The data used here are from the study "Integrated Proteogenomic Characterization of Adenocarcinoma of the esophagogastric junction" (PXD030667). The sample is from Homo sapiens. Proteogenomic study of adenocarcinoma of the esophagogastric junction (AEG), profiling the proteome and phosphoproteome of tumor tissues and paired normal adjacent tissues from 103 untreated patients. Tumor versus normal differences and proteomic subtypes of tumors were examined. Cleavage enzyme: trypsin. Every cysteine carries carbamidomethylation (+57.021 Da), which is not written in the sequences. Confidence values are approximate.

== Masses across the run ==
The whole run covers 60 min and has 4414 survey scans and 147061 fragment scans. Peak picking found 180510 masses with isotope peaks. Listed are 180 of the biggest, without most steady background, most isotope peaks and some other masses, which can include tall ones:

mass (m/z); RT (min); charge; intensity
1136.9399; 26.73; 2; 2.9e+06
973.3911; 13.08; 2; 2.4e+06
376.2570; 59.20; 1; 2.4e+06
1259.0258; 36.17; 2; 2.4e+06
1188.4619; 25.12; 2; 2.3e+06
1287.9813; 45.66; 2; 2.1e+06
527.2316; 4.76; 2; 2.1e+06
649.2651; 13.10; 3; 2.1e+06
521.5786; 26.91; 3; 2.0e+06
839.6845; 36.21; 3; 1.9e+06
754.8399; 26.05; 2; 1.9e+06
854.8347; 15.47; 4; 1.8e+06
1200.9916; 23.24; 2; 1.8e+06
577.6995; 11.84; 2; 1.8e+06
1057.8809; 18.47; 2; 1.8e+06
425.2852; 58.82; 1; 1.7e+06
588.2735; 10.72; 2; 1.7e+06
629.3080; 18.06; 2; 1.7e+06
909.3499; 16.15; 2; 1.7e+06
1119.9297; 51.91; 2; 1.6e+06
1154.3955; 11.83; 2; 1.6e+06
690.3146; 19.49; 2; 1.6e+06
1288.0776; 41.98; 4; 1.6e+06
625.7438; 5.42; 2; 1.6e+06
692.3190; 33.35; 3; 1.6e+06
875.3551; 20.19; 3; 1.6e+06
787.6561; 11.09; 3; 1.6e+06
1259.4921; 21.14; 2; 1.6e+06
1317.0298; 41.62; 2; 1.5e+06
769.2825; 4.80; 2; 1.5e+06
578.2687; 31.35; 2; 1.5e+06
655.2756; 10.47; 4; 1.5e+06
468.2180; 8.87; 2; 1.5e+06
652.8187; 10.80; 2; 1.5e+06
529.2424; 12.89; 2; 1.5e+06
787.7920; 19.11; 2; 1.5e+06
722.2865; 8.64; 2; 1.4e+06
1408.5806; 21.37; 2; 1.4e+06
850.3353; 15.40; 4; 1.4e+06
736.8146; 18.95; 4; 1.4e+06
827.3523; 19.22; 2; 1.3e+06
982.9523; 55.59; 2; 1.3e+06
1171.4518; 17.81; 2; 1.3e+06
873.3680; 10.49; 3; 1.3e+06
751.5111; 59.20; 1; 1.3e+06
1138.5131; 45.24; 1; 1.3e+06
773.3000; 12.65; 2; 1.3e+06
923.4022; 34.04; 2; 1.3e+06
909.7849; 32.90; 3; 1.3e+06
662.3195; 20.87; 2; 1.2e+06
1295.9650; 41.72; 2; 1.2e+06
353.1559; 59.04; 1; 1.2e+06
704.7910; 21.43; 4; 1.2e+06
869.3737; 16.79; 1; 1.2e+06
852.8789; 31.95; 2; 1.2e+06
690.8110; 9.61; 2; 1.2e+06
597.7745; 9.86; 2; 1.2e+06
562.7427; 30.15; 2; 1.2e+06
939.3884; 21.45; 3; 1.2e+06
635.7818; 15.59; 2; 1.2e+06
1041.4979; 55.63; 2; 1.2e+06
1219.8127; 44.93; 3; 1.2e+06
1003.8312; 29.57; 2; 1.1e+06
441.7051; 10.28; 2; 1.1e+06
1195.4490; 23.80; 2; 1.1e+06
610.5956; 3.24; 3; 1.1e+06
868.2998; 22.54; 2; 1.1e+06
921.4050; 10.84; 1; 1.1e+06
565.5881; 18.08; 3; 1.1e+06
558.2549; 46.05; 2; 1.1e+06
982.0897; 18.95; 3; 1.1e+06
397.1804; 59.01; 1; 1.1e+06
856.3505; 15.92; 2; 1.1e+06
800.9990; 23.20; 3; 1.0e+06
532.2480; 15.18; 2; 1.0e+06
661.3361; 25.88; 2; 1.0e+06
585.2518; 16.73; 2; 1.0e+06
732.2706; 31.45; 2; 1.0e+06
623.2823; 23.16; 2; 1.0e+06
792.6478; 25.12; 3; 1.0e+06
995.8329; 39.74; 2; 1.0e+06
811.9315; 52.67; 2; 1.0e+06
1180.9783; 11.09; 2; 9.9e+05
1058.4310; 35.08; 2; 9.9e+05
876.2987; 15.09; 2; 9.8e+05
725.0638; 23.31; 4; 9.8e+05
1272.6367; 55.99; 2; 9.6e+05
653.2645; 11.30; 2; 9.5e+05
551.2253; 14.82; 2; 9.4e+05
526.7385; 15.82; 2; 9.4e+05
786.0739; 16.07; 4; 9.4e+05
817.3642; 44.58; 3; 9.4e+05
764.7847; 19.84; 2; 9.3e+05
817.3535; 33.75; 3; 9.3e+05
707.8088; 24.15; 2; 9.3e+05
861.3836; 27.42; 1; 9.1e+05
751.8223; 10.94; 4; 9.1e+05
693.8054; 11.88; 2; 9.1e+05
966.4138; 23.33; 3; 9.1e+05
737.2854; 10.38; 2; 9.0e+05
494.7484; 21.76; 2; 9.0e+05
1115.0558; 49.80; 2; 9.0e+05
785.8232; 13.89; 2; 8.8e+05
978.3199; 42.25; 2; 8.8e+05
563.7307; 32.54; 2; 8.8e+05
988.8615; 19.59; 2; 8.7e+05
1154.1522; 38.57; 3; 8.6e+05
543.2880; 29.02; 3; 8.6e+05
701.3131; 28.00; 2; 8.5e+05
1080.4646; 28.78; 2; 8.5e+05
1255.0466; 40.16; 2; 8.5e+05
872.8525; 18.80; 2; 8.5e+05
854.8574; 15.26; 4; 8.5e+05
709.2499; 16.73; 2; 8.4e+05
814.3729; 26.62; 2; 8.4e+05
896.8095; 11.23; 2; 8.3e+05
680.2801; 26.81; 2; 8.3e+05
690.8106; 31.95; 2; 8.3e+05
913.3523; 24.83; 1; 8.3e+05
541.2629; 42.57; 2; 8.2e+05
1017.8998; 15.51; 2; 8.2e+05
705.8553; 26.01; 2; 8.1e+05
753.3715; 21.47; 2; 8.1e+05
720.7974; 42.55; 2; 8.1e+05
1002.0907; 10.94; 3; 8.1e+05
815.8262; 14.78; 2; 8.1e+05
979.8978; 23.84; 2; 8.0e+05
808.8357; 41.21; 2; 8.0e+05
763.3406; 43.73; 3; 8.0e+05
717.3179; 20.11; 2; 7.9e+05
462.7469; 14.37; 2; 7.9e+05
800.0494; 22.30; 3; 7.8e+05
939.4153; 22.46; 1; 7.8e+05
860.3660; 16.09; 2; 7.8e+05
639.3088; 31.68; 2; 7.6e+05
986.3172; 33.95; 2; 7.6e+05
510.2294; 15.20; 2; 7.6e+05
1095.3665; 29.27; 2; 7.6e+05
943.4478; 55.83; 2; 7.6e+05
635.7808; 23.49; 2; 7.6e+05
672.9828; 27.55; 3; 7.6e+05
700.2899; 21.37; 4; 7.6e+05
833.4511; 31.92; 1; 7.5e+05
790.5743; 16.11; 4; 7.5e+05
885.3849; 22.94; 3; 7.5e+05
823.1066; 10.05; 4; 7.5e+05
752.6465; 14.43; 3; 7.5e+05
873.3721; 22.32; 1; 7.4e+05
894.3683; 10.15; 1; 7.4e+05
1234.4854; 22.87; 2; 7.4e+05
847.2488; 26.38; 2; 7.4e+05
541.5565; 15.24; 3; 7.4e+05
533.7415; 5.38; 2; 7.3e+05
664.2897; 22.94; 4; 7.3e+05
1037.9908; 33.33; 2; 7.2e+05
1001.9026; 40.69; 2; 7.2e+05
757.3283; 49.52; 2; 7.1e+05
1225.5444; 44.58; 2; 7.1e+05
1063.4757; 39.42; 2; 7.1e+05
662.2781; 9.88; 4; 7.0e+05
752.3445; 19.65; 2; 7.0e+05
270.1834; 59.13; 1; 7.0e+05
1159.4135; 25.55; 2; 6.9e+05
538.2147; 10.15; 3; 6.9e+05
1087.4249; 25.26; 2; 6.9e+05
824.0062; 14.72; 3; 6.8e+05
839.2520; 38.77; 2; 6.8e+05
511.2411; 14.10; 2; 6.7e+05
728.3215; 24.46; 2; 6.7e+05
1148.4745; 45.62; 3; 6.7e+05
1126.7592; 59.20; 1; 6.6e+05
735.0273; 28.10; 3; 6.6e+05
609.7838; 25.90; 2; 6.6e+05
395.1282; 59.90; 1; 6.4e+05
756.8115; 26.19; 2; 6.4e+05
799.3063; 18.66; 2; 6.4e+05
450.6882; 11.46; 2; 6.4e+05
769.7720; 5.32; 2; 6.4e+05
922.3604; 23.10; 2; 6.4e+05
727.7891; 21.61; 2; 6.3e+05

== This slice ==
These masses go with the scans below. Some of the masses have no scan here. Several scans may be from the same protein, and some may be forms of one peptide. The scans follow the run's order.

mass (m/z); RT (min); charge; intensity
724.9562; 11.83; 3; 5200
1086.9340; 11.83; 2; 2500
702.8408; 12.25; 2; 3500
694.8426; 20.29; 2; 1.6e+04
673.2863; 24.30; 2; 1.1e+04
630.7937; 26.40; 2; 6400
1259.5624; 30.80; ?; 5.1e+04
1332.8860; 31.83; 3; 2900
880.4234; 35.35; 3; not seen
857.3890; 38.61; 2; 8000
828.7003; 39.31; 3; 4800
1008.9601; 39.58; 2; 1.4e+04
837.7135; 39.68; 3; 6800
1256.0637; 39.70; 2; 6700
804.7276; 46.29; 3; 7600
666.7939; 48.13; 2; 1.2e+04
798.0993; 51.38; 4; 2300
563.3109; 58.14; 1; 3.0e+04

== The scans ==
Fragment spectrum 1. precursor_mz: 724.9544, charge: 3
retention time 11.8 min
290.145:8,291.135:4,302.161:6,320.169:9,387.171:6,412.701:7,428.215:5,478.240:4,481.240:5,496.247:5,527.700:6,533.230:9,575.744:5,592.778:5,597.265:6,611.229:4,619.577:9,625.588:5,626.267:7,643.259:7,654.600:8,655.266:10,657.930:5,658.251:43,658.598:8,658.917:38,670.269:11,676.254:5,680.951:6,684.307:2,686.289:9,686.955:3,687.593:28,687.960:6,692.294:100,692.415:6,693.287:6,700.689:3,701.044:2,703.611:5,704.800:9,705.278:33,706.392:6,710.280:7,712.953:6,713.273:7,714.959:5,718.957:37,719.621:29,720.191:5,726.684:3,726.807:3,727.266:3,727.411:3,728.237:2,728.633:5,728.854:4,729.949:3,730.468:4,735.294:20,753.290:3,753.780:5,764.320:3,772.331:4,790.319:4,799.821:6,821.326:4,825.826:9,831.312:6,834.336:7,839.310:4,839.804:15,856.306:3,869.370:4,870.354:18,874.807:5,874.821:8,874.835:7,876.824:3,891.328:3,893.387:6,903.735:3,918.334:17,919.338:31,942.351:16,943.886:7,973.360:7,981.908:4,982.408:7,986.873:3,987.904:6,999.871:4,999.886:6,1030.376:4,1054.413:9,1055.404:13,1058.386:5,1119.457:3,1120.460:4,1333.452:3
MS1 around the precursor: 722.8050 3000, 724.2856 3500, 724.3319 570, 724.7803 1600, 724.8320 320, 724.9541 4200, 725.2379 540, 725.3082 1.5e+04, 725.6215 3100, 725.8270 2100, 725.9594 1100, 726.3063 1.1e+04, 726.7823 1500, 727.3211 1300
Match: ISHSAGDRQS(ph)YGEGDQDDR
Assignment confidence: 0.90
Competing matches: ISHSAGDRQSY(ph)GEGDQDDR [0.10]
Same sequence; the site is what is uncertain.
Source protein: Actin-binding LIM protein 2 (ABLIM2, Q6H8Q1)
Peak annotations under the best match:
mz,ion
290.15,y2
320.17,b3-H2O
412.70,b8^2
478.24,b5-H2O
496.25,b5
527.70,y9^2
533.23,y4
592.78,b11-H3PO4^2
658.25,y17^3
670.27,b12^2
692.29,precursor-H3PO4^3
705.28,y6
718.96,precursor-H2O^3
753.29,y12^2
790.32,y14-H3PO4^2
825.83,y15-H3PO4^2
834.34,y7
839.31,y14^2
869.37,y16-H3PO4^2
874.84,y15^2
891.33,y8
893.39,b17-H3PO4^2
918.33,y16^2
942.35,b17^2
986.87,y17^2
999.87,b18^2
1030.38,y18^2
1054.41,y9
1119.46,b10

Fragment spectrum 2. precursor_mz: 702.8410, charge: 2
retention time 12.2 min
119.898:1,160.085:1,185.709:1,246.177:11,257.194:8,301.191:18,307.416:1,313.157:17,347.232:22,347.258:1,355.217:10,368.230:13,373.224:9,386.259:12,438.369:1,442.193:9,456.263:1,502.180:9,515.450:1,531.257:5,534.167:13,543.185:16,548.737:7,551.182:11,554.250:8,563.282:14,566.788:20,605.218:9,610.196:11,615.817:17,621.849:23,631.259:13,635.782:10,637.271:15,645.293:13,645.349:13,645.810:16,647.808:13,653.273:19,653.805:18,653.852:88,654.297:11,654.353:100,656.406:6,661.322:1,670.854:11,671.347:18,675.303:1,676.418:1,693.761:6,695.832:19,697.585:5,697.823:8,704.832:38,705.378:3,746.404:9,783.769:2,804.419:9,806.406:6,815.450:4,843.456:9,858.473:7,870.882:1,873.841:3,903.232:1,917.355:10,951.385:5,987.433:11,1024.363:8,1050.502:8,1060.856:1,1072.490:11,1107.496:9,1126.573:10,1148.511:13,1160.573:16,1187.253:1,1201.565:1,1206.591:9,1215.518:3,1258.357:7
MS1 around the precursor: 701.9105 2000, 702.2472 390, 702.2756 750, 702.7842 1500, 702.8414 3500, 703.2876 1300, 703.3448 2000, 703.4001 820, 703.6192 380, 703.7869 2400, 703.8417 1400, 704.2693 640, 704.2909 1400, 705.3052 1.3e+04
Match: KKESS(ph)SM(ox)LATVK
Assignment confidence: 0.30
Competing matches: KKES(ph)SSM(ox)LATVK [0.30]; KKESSS(ph)M(ox)LATVK [0.25]
Same sequence; the site is what is uncertain.
Source protein: Protein ITPRID2 (ITPRID2, P28290)
Peak annotations under the best match:
mz,ion
246.18,y2
257.19,b2
347.23,y3
368.23,b3-H2O
653.85,precursor-H3PO4^2
654.35,precursor-H3PO4^2 M+1
670.85,precursor-CH4SO^2
987.43,b8
1050.50,y10-H3PO4
1148.51,y10

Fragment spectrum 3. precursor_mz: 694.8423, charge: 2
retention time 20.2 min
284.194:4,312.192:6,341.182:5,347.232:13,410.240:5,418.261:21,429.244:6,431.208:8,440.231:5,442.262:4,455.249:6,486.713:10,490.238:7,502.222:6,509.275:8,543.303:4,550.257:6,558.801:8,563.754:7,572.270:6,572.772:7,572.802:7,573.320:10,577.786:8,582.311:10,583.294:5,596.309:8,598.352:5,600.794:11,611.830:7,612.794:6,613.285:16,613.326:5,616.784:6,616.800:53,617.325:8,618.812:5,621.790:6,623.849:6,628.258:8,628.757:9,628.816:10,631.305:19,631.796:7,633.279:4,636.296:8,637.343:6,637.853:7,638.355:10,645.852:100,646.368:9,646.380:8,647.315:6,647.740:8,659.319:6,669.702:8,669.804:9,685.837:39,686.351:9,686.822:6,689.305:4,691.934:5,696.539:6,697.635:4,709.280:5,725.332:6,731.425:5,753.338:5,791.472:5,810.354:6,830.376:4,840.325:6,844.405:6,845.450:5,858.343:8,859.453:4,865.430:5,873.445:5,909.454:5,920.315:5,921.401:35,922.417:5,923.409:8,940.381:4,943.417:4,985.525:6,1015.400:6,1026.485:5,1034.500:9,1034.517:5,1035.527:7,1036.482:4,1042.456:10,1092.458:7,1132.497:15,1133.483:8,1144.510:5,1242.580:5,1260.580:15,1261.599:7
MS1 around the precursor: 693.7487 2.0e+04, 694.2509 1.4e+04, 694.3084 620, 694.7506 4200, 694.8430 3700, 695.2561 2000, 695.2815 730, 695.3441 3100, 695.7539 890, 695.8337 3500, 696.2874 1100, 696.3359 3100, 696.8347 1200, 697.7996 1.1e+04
Match: KKES(ph)SSMLATVK
Assignment confidence: 0.65
Competing matches: KKESS(ph)SMLATVK [0.25]; KKESSS(ph)MLATVK [0.05]
Same sequence; the site is what is uncertain.
Source protein: Protein ITPRID2 (ITPRID2, P28290)
Peak annotations under the best match:
mz,ion
347.23,y3
418.26,y4
502.22,y9^2
563.75,b10-NH3^2
572.27,b10^2
572.77,b10^2 M+1
572.80,b11-H3PO4^2
612.79,b11-H2O^2
613.29,b11-NH3^2
621.79,b11^2
645.85,precursor-H3PO4^2
685.84,precursor-H2O^2
709.28,b6-H2O
731.43,y7-H2O
840.33,b7-H2O
858.34,b7
873.45,b8-H3PO4
1034.52,y10-H3PO4
1042.46,b9
1132.50,y10
1242.58,b11
1260.58,y11

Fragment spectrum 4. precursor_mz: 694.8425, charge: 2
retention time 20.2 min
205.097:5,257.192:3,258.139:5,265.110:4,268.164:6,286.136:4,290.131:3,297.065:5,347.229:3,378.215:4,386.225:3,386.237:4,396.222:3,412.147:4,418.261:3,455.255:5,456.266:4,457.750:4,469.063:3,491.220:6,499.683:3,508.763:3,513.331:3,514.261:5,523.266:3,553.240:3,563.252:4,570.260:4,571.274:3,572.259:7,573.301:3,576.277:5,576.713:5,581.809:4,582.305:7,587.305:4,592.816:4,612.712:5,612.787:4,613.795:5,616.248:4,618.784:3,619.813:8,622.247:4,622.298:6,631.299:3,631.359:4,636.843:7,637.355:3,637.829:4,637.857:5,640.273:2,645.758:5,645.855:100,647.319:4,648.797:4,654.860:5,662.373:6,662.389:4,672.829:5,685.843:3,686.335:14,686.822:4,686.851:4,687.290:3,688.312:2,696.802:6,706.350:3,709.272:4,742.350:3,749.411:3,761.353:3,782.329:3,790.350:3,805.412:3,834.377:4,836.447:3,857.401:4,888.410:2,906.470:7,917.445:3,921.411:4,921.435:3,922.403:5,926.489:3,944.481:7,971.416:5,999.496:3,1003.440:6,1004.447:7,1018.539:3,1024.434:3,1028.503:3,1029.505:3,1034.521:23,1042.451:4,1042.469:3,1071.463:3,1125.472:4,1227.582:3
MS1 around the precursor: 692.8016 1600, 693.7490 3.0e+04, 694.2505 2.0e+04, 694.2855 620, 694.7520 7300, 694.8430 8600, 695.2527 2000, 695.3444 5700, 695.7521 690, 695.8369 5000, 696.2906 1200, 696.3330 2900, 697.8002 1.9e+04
Match: KKES(ph)SSMLATVK
Assignment confidence: 0.98
Competing matches: none
Source protein: Protein ITPRID2 (ITPRID2, P28290)
Peak annotations:
mz,ion
347.23,y3
386.24,b3
418.26,y4
455.26,b4-H3PO4
513.33,y5-H2O
523.27,b10-H3PO4^2
553.24,b4
563.25,b10-H2O^2
572.26,b10^2
581.81,y11-H3PO4^2
612.79,b11-H2O^2
622.30,y11-NH3^2
640.27,b5
645.86,precursor-H3PO4^2
662.39,y6
685.84,precursor-H2O^2
686.34,precursor-NH3^2
749.41,y7
836.45,y8
944.48,b9-H3PO4
971.42,b8
1003.44,y9
1004.45,y9 M+1
1024.43,b9-H2O
1034.52,y10-H3PO4
1042.47,b9

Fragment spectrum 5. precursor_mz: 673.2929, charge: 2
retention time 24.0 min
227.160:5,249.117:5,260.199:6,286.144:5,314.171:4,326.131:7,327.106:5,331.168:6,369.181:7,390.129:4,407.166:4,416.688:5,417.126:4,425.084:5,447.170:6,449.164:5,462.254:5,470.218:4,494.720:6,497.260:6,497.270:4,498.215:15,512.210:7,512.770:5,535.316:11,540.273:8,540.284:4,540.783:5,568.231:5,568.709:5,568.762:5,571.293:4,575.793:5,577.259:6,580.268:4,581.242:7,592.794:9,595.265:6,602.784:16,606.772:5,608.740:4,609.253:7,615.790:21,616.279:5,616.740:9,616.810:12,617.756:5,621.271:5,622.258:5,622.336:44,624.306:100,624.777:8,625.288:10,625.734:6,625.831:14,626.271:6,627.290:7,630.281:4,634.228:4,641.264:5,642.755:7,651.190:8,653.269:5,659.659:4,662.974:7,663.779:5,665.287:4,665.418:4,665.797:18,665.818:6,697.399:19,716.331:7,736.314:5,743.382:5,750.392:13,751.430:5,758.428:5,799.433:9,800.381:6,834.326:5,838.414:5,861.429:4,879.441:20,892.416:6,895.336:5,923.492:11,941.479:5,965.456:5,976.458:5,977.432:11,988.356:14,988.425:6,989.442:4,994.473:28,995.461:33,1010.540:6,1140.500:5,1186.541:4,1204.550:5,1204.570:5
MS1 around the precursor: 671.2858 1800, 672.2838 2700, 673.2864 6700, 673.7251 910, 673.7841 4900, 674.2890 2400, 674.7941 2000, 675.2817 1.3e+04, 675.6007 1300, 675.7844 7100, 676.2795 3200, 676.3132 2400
Match: AS(ph)LDEQSSSTLK
Assignment confidence: 0.99
Competing matches: none
Source protein: Protein ITPRID2 (ITPRID2, P28290)
Peak annotations:
mz,ion
260.20,y2
369.18,b4-H3PO4
498.22,b5-H3PO4
535.32,y5
622.34,y6
624.31,precursor-H3PO4^2
626.27,b6-H3PO4
750.39,y7
861.43,y8-H2O
879.44,y8
976.46,y9-H2O
977.43,y9-NH3
988.43,b10-H3PO4
994.47,y9

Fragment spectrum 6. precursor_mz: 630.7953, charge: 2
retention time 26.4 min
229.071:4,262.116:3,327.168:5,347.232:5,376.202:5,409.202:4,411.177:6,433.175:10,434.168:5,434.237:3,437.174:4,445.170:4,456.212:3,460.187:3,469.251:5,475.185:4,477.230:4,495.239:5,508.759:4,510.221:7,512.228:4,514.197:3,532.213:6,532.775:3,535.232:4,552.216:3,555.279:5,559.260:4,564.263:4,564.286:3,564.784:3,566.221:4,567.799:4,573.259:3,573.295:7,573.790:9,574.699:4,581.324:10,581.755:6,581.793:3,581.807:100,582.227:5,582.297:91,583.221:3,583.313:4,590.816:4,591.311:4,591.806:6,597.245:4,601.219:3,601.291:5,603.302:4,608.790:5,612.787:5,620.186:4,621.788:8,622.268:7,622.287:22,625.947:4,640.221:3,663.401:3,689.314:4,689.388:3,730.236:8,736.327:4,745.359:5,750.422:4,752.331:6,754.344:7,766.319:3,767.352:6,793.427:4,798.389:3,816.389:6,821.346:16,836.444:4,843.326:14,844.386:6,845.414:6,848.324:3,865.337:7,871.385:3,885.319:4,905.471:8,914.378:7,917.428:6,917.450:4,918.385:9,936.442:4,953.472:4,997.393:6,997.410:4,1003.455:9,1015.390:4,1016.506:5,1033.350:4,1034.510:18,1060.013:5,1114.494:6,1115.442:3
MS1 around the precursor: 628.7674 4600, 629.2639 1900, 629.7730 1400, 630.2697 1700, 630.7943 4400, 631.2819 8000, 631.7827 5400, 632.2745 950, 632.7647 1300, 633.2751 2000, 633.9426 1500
Compared with scan 4, this peptide measures about 128.09 Da lighter. The peaks in common include that scan's y3, y8 and y9. Shifted by that mass: that scan's b8 to 843.33 (b7 here), b9 to 914.38 (b8 here).
Match: KES(ph)SSMLATVK
Assignment confidence: 0.80
Competing matches: KESSS(ph)MLATVK [0.10]; KESS(ph)SMLATVK [0.10]
Same sequence; the site is what is uncertain.
Source protein: Protein ITPRID2 (ITPRID2, P28290)
Peak annotations under the best match:
mz,ion
327.17,b3-H3PO4
347.23,y3
508.76,b10-H3PO4^2
581.81,precursor-H3PO4^2
621.79,precursor-H2O^2
622.29,precursor-NH3^2
730.24,b6
745.36,b7-H3PO4
816.39,b8-H3PO4
836.44,y8
843.33,b7
905.47,y9-H3PO4
914.38,b8
917.45,b9-H3PO4
997.41,b9-H2O
1003.46,y9
1016.51,b10-H3PO4
1034.51,y10-H3PO4
1114.49,b10

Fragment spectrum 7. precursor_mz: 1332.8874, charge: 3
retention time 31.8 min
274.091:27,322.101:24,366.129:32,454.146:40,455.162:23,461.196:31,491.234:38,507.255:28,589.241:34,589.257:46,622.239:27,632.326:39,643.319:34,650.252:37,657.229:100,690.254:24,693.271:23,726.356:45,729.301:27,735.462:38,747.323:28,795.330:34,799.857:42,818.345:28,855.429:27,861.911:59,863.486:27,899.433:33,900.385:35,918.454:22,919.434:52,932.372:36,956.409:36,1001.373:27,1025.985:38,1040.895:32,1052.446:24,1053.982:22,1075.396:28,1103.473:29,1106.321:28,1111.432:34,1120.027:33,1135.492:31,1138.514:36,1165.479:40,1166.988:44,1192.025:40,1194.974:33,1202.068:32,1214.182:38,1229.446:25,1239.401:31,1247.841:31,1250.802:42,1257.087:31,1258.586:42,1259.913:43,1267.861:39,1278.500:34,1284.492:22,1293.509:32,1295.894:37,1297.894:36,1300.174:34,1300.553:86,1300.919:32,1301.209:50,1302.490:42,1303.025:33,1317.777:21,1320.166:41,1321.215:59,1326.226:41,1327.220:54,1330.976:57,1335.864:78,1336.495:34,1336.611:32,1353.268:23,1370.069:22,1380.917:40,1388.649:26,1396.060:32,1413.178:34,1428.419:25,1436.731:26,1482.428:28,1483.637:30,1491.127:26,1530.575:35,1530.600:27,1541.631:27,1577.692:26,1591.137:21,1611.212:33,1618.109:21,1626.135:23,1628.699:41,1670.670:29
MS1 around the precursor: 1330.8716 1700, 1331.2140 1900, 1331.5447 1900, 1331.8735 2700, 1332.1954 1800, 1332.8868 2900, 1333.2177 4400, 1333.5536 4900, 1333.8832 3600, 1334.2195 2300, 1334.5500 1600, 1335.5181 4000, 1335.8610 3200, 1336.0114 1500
Match: EEVSGSSAAVTENADSDRISDEANSNFNQGTENEQS(ph)K
Assignment confidence: 0.45
Competing matches: EEVSGSSAAVTENADSDRISDEANSNFNQGT(ph)ENEQSK [0.05]
Same sequence; the site is what is uncertain.
Source protein: Protein ITPRID2 (ITPRID2, P28290), if the peptide is right
Peak annotations under the best match:
mz,ion
589.24,b6
729.30,b8-H2O
747.32,b8
818.35,b9
1052.45,b21-NH3^2
1165.48,y20-H2O^2
1327.22,precursor-NH3^3
1541.63,b30^2

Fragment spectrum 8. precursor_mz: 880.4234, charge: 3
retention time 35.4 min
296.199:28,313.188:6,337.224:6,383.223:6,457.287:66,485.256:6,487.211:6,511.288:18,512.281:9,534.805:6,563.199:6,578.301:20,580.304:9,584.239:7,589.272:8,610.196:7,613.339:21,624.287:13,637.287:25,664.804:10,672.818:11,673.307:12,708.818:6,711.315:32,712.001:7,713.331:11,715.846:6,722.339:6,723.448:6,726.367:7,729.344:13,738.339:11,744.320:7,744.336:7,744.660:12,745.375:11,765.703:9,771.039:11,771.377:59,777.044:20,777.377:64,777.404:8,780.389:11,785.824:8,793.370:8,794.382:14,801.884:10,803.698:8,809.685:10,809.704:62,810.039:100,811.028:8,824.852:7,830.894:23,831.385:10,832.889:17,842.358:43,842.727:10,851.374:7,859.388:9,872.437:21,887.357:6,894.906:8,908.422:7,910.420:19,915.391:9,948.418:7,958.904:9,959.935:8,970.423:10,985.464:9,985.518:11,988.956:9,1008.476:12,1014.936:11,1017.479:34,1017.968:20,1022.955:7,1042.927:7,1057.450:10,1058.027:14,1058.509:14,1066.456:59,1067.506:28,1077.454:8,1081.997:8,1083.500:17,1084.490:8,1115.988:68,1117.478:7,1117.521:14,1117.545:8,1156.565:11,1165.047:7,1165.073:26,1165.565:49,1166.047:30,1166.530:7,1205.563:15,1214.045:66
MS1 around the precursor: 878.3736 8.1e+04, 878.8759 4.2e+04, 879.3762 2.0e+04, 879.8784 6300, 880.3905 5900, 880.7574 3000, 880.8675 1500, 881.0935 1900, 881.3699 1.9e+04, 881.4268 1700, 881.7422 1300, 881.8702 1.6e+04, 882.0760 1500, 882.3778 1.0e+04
Match: IVPVVSQSECKEEALQMSS(ph)PGRK
Assignment confidence: 0.98
Competing matches: none
Source protein: Putative Polycomb group protein ASXL2 (ASXL2, Q76L83)
Peak annotations:
mz,ion
313.19,internal-ALQ
457.29,y4
511.29,internal-PVVSQ
613.34,y6-H3PO4
624.29,y5
711.32,y6
723.45,b7
801.88,y14-H3PO4^2
809.70,y21^3
810.04,y21^3 M+1
842.36,y7
842.73,y22^3
872.44,y8-H3PO4
915.39,y15^2
958.90,y16^2
970.42,y8
985.52,y9-H3PO4
1008.48,b18^2
1017.48,y18-H3PO4^2
1022.96,y17^2
1057.45,y18-H2O^2
1066.46,y18^2
1083.50,y9
1115.99,y19^2
1165.07,y21-H3PO4^2
1165.57,y21-H3PO4^2 M+1
1205.56,y21-NH3^2
1214.05,y21^2

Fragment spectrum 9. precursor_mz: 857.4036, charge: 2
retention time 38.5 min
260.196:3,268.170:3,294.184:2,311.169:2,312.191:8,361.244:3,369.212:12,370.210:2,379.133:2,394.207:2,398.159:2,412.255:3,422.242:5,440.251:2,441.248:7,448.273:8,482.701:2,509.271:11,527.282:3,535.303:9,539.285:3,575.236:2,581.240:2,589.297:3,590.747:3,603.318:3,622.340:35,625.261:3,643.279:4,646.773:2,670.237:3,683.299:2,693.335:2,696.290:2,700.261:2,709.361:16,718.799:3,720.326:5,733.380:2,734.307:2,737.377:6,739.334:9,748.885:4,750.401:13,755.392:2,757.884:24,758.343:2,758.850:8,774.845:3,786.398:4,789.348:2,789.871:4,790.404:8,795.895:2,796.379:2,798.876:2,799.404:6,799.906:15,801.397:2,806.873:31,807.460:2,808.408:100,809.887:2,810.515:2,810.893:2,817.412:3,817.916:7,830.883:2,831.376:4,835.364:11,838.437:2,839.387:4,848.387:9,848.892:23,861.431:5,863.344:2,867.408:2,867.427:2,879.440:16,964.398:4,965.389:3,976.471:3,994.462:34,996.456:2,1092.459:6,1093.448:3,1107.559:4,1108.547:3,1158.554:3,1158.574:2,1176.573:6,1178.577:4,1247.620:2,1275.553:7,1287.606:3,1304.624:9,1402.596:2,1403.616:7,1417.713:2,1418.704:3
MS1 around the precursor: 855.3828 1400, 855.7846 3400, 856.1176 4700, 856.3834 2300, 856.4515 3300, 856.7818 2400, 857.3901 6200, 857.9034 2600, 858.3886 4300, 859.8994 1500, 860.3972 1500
Relative to scan 5, the neutral mass is about 368.22 Da heavier. Recurring here: scan 5's y2, y5, y6, y7, y8 and y9.
Match: TPLGAS(ph)LDEQSSSTLK
Assignment confidence: 0.99
Competing matches: none
Source protein: Protein ITPRID2 (ITPRID2, P28290)
Peak annotations:
mz,ion
260.20,y2
294.18,b3-H2O
312.19,b3
361.24,y3
369.21,b4
412.26,a5
422.24,b5-H2O
440.25,b5
448.27,y4
509.27,b6-H3PO4
535.30,y5
622.34,y6
709.36,y14-H3PO4^2
720.33,b7
733.38,y7-NH3
737.38,b8-H3PO4
750.40,y7
757.88,y15-H3PO4^2
758.34,y14^2
806.87,y15^2
808.41,precursor-H3PO4^2
835.36,b8
848.39,precursor-H2O^2
848.89,precursor-NH3^2
861.43,y8-H2O
879.44,y8
964.40,b9
976.47,y9-H2O
994.46,y9
1092.46,b10
1107.56,y10
1176.57,y11-H3PO4
1247.62,y12-H3PO4
1304.62,y13-H3PO4
1402.60,y13
1417.71,y14-H3PO4

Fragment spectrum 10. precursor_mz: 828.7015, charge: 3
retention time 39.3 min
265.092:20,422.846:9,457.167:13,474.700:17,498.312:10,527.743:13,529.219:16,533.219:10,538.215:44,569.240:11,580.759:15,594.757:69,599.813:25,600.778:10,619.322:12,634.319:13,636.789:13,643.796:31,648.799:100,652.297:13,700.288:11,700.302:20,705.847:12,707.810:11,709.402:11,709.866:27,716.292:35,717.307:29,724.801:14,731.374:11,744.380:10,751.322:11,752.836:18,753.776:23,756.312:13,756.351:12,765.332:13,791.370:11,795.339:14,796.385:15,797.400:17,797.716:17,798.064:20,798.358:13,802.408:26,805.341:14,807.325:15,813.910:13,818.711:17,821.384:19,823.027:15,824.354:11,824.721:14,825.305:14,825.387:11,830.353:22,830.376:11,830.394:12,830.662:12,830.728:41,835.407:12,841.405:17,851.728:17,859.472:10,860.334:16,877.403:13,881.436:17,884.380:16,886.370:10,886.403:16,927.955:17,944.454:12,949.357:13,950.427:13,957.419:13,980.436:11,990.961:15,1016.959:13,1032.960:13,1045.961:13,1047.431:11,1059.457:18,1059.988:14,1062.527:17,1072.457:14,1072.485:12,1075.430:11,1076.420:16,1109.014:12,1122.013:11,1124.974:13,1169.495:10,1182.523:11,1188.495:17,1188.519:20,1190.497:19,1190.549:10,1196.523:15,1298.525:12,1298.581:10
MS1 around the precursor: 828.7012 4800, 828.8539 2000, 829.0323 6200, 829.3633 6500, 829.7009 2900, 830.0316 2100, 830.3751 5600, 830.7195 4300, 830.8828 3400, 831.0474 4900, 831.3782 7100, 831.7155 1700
Match: KENCPACSQLPQNIQFS(ph)PSAK
Assignment confidence: 0.80
Competing matches: KENCPACSQLPQNIQFSPS(ph)AK [0.10]
Same sequence; the site is what is uncertain.
Source protein: NEDD8-activating enzyme E1 catalytic subunit (UBA3, Q8TBC4)
Peak annotations under the best match:
mz,ion
538.22,b9^2
594.76,b10^2
599.81,y11-H3PO4^2
648.80,y11^2
700.30,b6
716.29,y6
823.03,precursor-NH3^3
859.47,y8-H3PO4
860.33,b7
884.38,y15-NH3^2
927.96,y17-H3PO4^2
1047.43,a9
1075.43,b9
1124.97,b19-H2O^2
1169.50,b20^2
1182.52,y10-NH3
1188.52,b10

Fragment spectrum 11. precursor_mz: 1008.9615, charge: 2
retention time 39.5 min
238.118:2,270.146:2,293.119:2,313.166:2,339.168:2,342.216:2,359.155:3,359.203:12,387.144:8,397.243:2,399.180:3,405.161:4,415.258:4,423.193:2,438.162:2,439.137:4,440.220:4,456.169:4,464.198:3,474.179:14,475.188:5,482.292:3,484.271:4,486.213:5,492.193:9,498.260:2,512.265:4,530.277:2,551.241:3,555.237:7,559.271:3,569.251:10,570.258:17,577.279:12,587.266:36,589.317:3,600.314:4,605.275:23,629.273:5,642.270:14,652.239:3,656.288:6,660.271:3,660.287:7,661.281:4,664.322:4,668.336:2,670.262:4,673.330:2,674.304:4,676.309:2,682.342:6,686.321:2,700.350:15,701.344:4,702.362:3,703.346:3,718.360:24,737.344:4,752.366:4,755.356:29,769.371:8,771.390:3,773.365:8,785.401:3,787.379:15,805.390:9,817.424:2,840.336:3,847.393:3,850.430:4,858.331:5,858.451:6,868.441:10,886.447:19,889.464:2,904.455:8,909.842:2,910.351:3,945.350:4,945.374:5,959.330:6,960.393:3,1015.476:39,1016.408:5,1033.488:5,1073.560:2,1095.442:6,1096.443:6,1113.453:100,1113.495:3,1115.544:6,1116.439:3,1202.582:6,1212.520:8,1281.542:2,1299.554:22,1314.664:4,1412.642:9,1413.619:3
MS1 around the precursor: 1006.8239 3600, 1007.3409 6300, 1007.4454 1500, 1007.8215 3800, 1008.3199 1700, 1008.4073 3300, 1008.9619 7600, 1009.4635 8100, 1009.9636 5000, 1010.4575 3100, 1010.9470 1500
Match: TSSESIISVPASSTSGS(ph)PSR
Assignment confidence: 0.85
Competing matches: TSSESIISVPASSTS(ph)GSPSR [0.10]
Same sequence; the site is what is uncertain.
Source protein: Actin-binding LIM protein 2 (ABLIM2, Q6H8Q1)
Peak annotations under the best match:
mz,ion
359.20,y3
387.14,b4-H2O
397.24,internal-ISVP
405.16,b4
464.20,a5
474.18,b5-H2O
492.19,b5
577.28,a6
587.27,b6-H2O
605.28,b6
652.24,y6-H2O
670.26,y6
673.33,y7-H3PO4
700.35,b7-H2O
718.36,b7
787.38,b8-H2O
805.39,b8
847.39,y9-H3PO4
858.33,y8
886.45,b9-H2O
904.46,b9
945.37,y9
1015.48,y11-H3PO4
1016.41,y10
1095.44,y11-H2O
1096.44,y11-H2O M+1
1113.45,y11
1212.52,y12
1281.54,y13-H2O
1299.55,y13
1314.66,y14-H3PO4
1412.64,y14

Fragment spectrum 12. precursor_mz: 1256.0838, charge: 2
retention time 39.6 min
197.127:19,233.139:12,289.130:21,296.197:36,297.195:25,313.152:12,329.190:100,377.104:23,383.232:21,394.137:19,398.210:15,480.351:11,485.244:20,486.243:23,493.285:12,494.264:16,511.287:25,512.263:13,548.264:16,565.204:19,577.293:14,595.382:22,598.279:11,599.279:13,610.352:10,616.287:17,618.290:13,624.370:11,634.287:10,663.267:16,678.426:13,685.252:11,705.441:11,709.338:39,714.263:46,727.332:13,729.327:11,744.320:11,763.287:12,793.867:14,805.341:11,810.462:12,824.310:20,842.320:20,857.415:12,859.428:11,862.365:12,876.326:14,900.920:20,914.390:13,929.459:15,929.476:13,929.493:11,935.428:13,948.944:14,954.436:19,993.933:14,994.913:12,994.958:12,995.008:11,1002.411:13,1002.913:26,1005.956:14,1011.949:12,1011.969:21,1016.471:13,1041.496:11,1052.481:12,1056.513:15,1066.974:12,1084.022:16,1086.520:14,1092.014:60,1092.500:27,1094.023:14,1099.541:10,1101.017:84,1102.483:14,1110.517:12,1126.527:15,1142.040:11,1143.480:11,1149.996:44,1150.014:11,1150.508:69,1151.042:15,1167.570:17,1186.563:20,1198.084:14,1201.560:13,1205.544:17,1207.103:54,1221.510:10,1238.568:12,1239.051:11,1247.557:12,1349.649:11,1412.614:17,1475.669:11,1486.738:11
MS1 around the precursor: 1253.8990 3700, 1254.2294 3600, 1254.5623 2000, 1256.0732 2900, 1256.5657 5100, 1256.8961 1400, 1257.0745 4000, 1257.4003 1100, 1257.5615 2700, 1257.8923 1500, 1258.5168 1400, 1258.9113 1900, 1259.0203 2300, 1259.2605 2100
Against scan 8, this peptide measures about 128.10 Da lighter. Moved by the same mass, divided by the ion's charge: that scan's y4 to 329.19 (y3 here), y7 to 714.26 (y6 here), y8 to 842.32 (y7 here), y18^2 to 1002.41 (y17^2 here), y21^2 to 1150.01 (y20^2 here).
Match: IVPVVSQSECKEEALQMSS(ph)PGR
Assignment confidence: 0.98
Competing matches: none
Source protein: Putative Polycomb group protein ASXL2 (ASXL2, Q76L83)
Peak annotations:
mz,ion
296.20,internal-VPV
329.19,y3
398.21,y4-H3PO4
485.24,y5-H3PO4
511.29,internal-PVVSQ
565.20,y5-H2O
595.38,b6
616.29,y6-H3PO4
705.44,b7-H2O
714.26,y6
810.46,b8
824.31,y7-H2O
842.32,y7
857.42,y8-H3PO4
1002.41,y17^2
1002.91,y17^2 M+1
1052.48,y19-H3PO4^2
1099.54,b10
1101.02,y20-H3PO4^2
1150.01,y20^2
1186.56,y11-H3PO4
1207.10,precursor-H3PO4^2
1247.56,precursor-NH3^2
1412.61,y12

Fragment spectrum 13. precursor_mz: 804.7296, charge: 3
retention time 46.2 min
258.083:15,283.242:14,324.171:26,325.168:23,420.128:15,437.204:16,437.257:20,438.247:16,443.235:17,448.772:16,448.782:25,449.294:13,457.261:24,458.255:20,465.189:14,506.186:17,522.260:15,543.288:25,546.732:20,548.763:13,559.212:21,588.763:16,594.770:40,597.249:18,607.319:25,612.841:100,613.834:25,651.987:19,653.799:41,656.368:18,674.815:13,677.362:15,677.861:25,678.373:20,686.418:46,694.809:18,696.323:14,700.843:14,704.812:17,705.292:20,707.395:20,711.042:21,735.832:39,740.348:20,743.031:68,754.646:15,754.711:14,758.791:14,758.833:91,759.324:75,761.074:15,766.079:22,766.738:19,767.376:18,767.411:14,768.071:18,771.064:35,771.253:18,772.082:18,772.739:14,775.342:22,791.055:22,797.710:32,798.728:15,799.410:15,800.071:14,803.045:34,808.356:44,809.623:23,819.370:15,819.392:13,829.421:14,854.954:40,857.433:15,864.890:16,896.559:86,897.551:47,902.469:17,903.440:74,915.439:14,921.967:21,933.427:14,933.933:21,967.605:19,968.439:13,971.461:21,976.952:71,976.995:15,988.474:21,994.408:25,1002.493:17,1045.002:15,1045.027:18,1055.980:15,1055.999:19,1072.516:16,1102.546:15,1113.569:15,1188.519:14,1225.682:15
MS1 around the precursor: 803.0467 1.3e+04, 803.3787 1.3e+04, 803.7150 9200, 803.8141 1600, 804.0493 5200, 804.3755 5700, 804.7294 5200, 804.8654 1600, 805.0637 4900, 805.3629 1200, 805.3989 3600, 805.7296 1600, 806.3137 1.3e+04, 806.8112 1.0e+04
Match: SVHIS(ph)TPEKEPCAPLTIPSIR
Assignment confidence: 0.55
Competing matches: SVHIST(ph)PEKEPCAPLTIPSIR [0.40]
Same sequence; the site is what is uncertain.
Source protein: Protein ITPRID2 (ITPRID2, P28290)
Peak annotations under the best match:
mz,ion
324.17,b3
437.26,b4
448.78,y8^2
594.77,b10^2
607.32,b6-H3PO4
612.84,y11^2
677.36,y12^2
686.42,y6
705.29,b6
758.83,b13^2
772.08,precursor-H3PO4^3
798.73,precursor-H2O^3
896.56,y8
921.97,b17-H3PO4^2
967.61,y9
988.47,y17^2
1045.03,y18^2
1113.57,y19^2
1188.52,b10

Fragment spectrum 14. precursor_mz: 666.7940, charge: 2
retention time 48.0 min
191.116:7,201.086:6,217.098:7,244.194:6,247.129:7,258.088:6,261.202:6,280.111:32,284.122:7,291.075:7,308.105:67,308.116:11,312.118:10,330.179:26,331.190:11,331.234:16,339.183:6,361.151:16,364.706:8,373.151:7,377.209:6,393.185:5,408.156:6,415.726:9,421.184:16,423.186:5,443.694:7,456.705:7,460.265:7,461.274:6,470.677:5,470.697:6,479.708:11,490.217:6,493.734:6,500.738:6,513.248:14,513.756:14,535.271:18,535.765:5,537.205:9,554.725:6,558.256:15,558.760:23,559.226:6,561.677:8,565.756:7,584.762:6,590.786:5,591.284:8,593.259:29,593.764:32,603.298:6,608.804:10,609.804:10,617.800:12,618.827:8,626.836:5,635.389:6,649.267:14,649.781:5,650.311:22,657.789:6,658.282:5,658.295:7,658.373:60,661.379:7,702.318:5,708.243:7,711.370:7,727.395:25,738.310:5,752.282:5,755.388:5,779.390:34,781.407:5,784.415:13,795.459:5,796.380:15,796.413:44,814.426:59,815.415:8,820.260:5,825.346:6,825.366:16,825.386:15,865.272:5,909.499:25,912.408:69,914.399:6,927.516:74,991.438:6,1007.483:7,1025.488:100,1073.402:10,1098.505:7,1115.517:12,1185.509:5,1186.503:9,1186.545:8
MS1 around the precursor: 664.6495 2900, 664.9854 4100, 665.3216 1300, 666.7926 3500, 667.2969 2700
Match: FCLSS(ph)PTEALK
Assignment confidence: 0.99
Competing matches: none
Source protein: Putative Polycomb group protein ASXL2 (ASXL2, Q76L83)
Peak annotations:
mz,ion
201.09,internal-EA
280.11,a2
308.11,b2
331.23,y3
361.15,internal-CLS
421.18,b3
456.71,y8^2
490.22,b4-H2O
513.25,y9^2
584.76,y10-NH3^2
593.26,y10^2
593.76,y10^2 M+1
617.80,precursor-H3PO4^2
657.79,precursor-H2O^2
658.28,precursor-NH3^2
658.30,precursor-H2O^2 M+1
658.37,y6
727.40,y7-H3PO4
814.43,y8-H3PO4
825.37,y7
912.41,y8
927.52,y9-H3PO4
1007.48,y9-H2O
1025.49,y9
1073.40,b9
1185.51,y10
1186.50,b10

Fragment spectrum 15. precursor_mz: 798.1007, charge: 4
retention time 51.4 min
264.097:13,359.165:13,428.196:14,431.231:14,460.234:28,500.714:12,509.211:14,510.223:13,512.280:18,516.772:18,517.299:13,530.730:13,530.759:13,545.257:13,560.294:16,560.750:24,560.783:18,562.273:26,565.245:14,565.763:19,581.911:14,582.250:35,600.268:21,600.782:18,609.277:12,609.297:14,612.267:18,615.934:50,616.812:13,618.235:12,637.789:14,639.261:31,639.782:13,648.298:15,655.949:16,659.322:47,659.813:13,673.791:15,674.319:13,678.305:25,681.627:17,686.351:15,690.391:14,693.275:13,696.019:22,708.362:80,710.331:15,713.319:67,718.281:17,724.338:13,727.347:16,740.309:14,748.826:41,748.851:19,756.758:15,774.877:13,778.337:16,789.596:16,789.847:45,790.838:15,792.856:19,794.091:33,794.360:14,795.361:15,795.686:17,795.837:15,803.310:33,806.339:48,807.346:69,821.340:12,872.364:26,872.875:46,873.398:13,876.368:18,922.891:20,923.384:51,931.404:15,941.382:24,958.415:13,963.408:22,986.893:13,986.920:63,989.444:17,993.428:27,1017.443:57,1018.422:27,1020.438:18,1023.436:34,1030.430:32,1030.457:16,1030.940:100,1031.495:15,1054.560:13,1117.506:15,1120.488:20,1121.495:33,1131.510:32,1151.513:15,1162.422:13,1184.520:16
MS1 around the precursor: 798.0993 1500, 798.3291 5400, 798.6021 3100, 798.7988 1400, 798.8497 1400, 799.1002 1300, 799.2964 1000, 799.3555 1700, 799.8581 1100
Match: TLSTHS(ph)VPNISGATCSAFASPFGCPYSHR
Assignment confidence: 0.30
Competing matches: TLS(ph)THSVPNISGATCSAFASPFGCPYSHR [0.25]; T(ph)LSTHSVPNISGATCSAFASPFGCPYSHR [0.25]; TLST(ph)HSVPNISGATCSAFASPFGCPYSHR [0.15]
Same sequence; the site is what is uncertain.
Source protein: Protein ITPRID2 (ITPRID2, P28290)
Peak annotations under the best match:
mz,ion
460.23,b9-H3PO4^2
500.71,b9-NH3^2
516.77,b10-H3PO4^2
560.29,b11-H3PO4^2
560.75,y9^2
562.27,y4
565.76,b10^2
581.91,y15^3
600.27,b11-H2O^2
609.28,b11^2
609.30,b6-H3PO4
637.79,b12^2
639.78,y11^2
659.32,y5
708.36,b7-H3PO4
713.32,y12^2
748.83,y13^2
795.36,y22^3
806.34,b7
872.36,y15^2
876.37,y7
922.89,y16^2
958.42,y17^2
963.41,y26^3
986.92,y18^2
989.44,a9
1017.44,b9
1023.44,y8
1030.43,y19^2
1120.49,y9

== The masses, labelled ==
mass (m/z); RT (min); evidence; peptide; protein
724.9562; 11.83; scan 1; ISHSAGDRQS(ph)YGEGDQDDR (site uncertain); ABLIM2
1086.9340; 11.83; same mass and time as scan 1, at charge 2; ISHSAGDRQS(ph)YGEGDQDDR (site uncertain); ABLIM2
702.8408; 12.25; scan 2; KKESS(ph)SM(ox)LATVK (site uncertain); ITPRID2
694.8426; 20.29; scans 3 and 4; KKES(ph)SSMLATVK; ITPRID2
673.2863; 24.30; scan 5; AS(ph)LDEQSSSTLK; ITPRID2
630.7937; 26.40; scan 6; KES(ph)SSMLATVK (site uncertain); ITPRID2
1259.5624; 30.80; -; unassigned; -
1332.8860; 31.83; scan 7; EEVSGSSAAVTENADSDRISDEANSNFNQGTENEQS(ph)K (only a guess); ITPRID2, if the peptide is right
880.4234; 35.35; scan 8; IVPVVSQSECKEEALQMSS(ph)PGRK; ASXL2
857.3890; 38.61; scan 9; TPLGAS(ph)LDEQSSSTLK; ITPRID2
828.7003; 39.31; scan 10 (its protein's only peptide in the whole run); KENCPACSQLPQNIQFS(ph)PSAK (site uncertain); UBA3 (rests on one peptide)
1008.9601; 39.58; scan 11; TSSESIISVPASSTSGS(ph)PSR (site uncertain); ABLIM2
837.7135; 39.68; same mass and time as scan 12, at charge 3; IVPVVSQSECKEEALQMSS(ph)PGR; ASXL2
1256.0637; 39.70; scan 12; IVPVVSQSECKEEALQMSS(ph)PGR; ASXL2
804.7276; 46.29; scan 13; SVHIS(ph)TPEKEPCAPLTIPSIR (site uncertain); ITPRID2
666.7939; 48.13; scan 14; FCLSS(ph)PTEALK; ASXL2
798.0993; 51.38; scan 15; TLSTHS(ph)VPNISGATCSAFASPFGCPYSHR (site uncertain); ITPRID2
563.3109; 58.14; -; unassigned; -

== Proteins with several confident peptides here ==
- Scans 1 and 11: 2 peptides of Actin-binding LIM protein 2 (ABLIM2, Q6H8Q1). These scans cover residues 278-297 and 337-355 of its 611 residues.
- Scans 2, 3, 4, 5, 6, 9, 13 and 15: 6 peptides of Protein ITPRID2 (ITPRID2, P28290). These scans cover residues 87-102, 349-360, 437-457 and 864-892 of its 1259 residues. Scan 7 may belong here too.
- Scans 8, 12 and 14: 3 peptides of Putative Polycomb group protein ASXL2 (ASXL2, Q76L83). These scans cover residues 422-444 and 1150-1160 of its 1435 residues.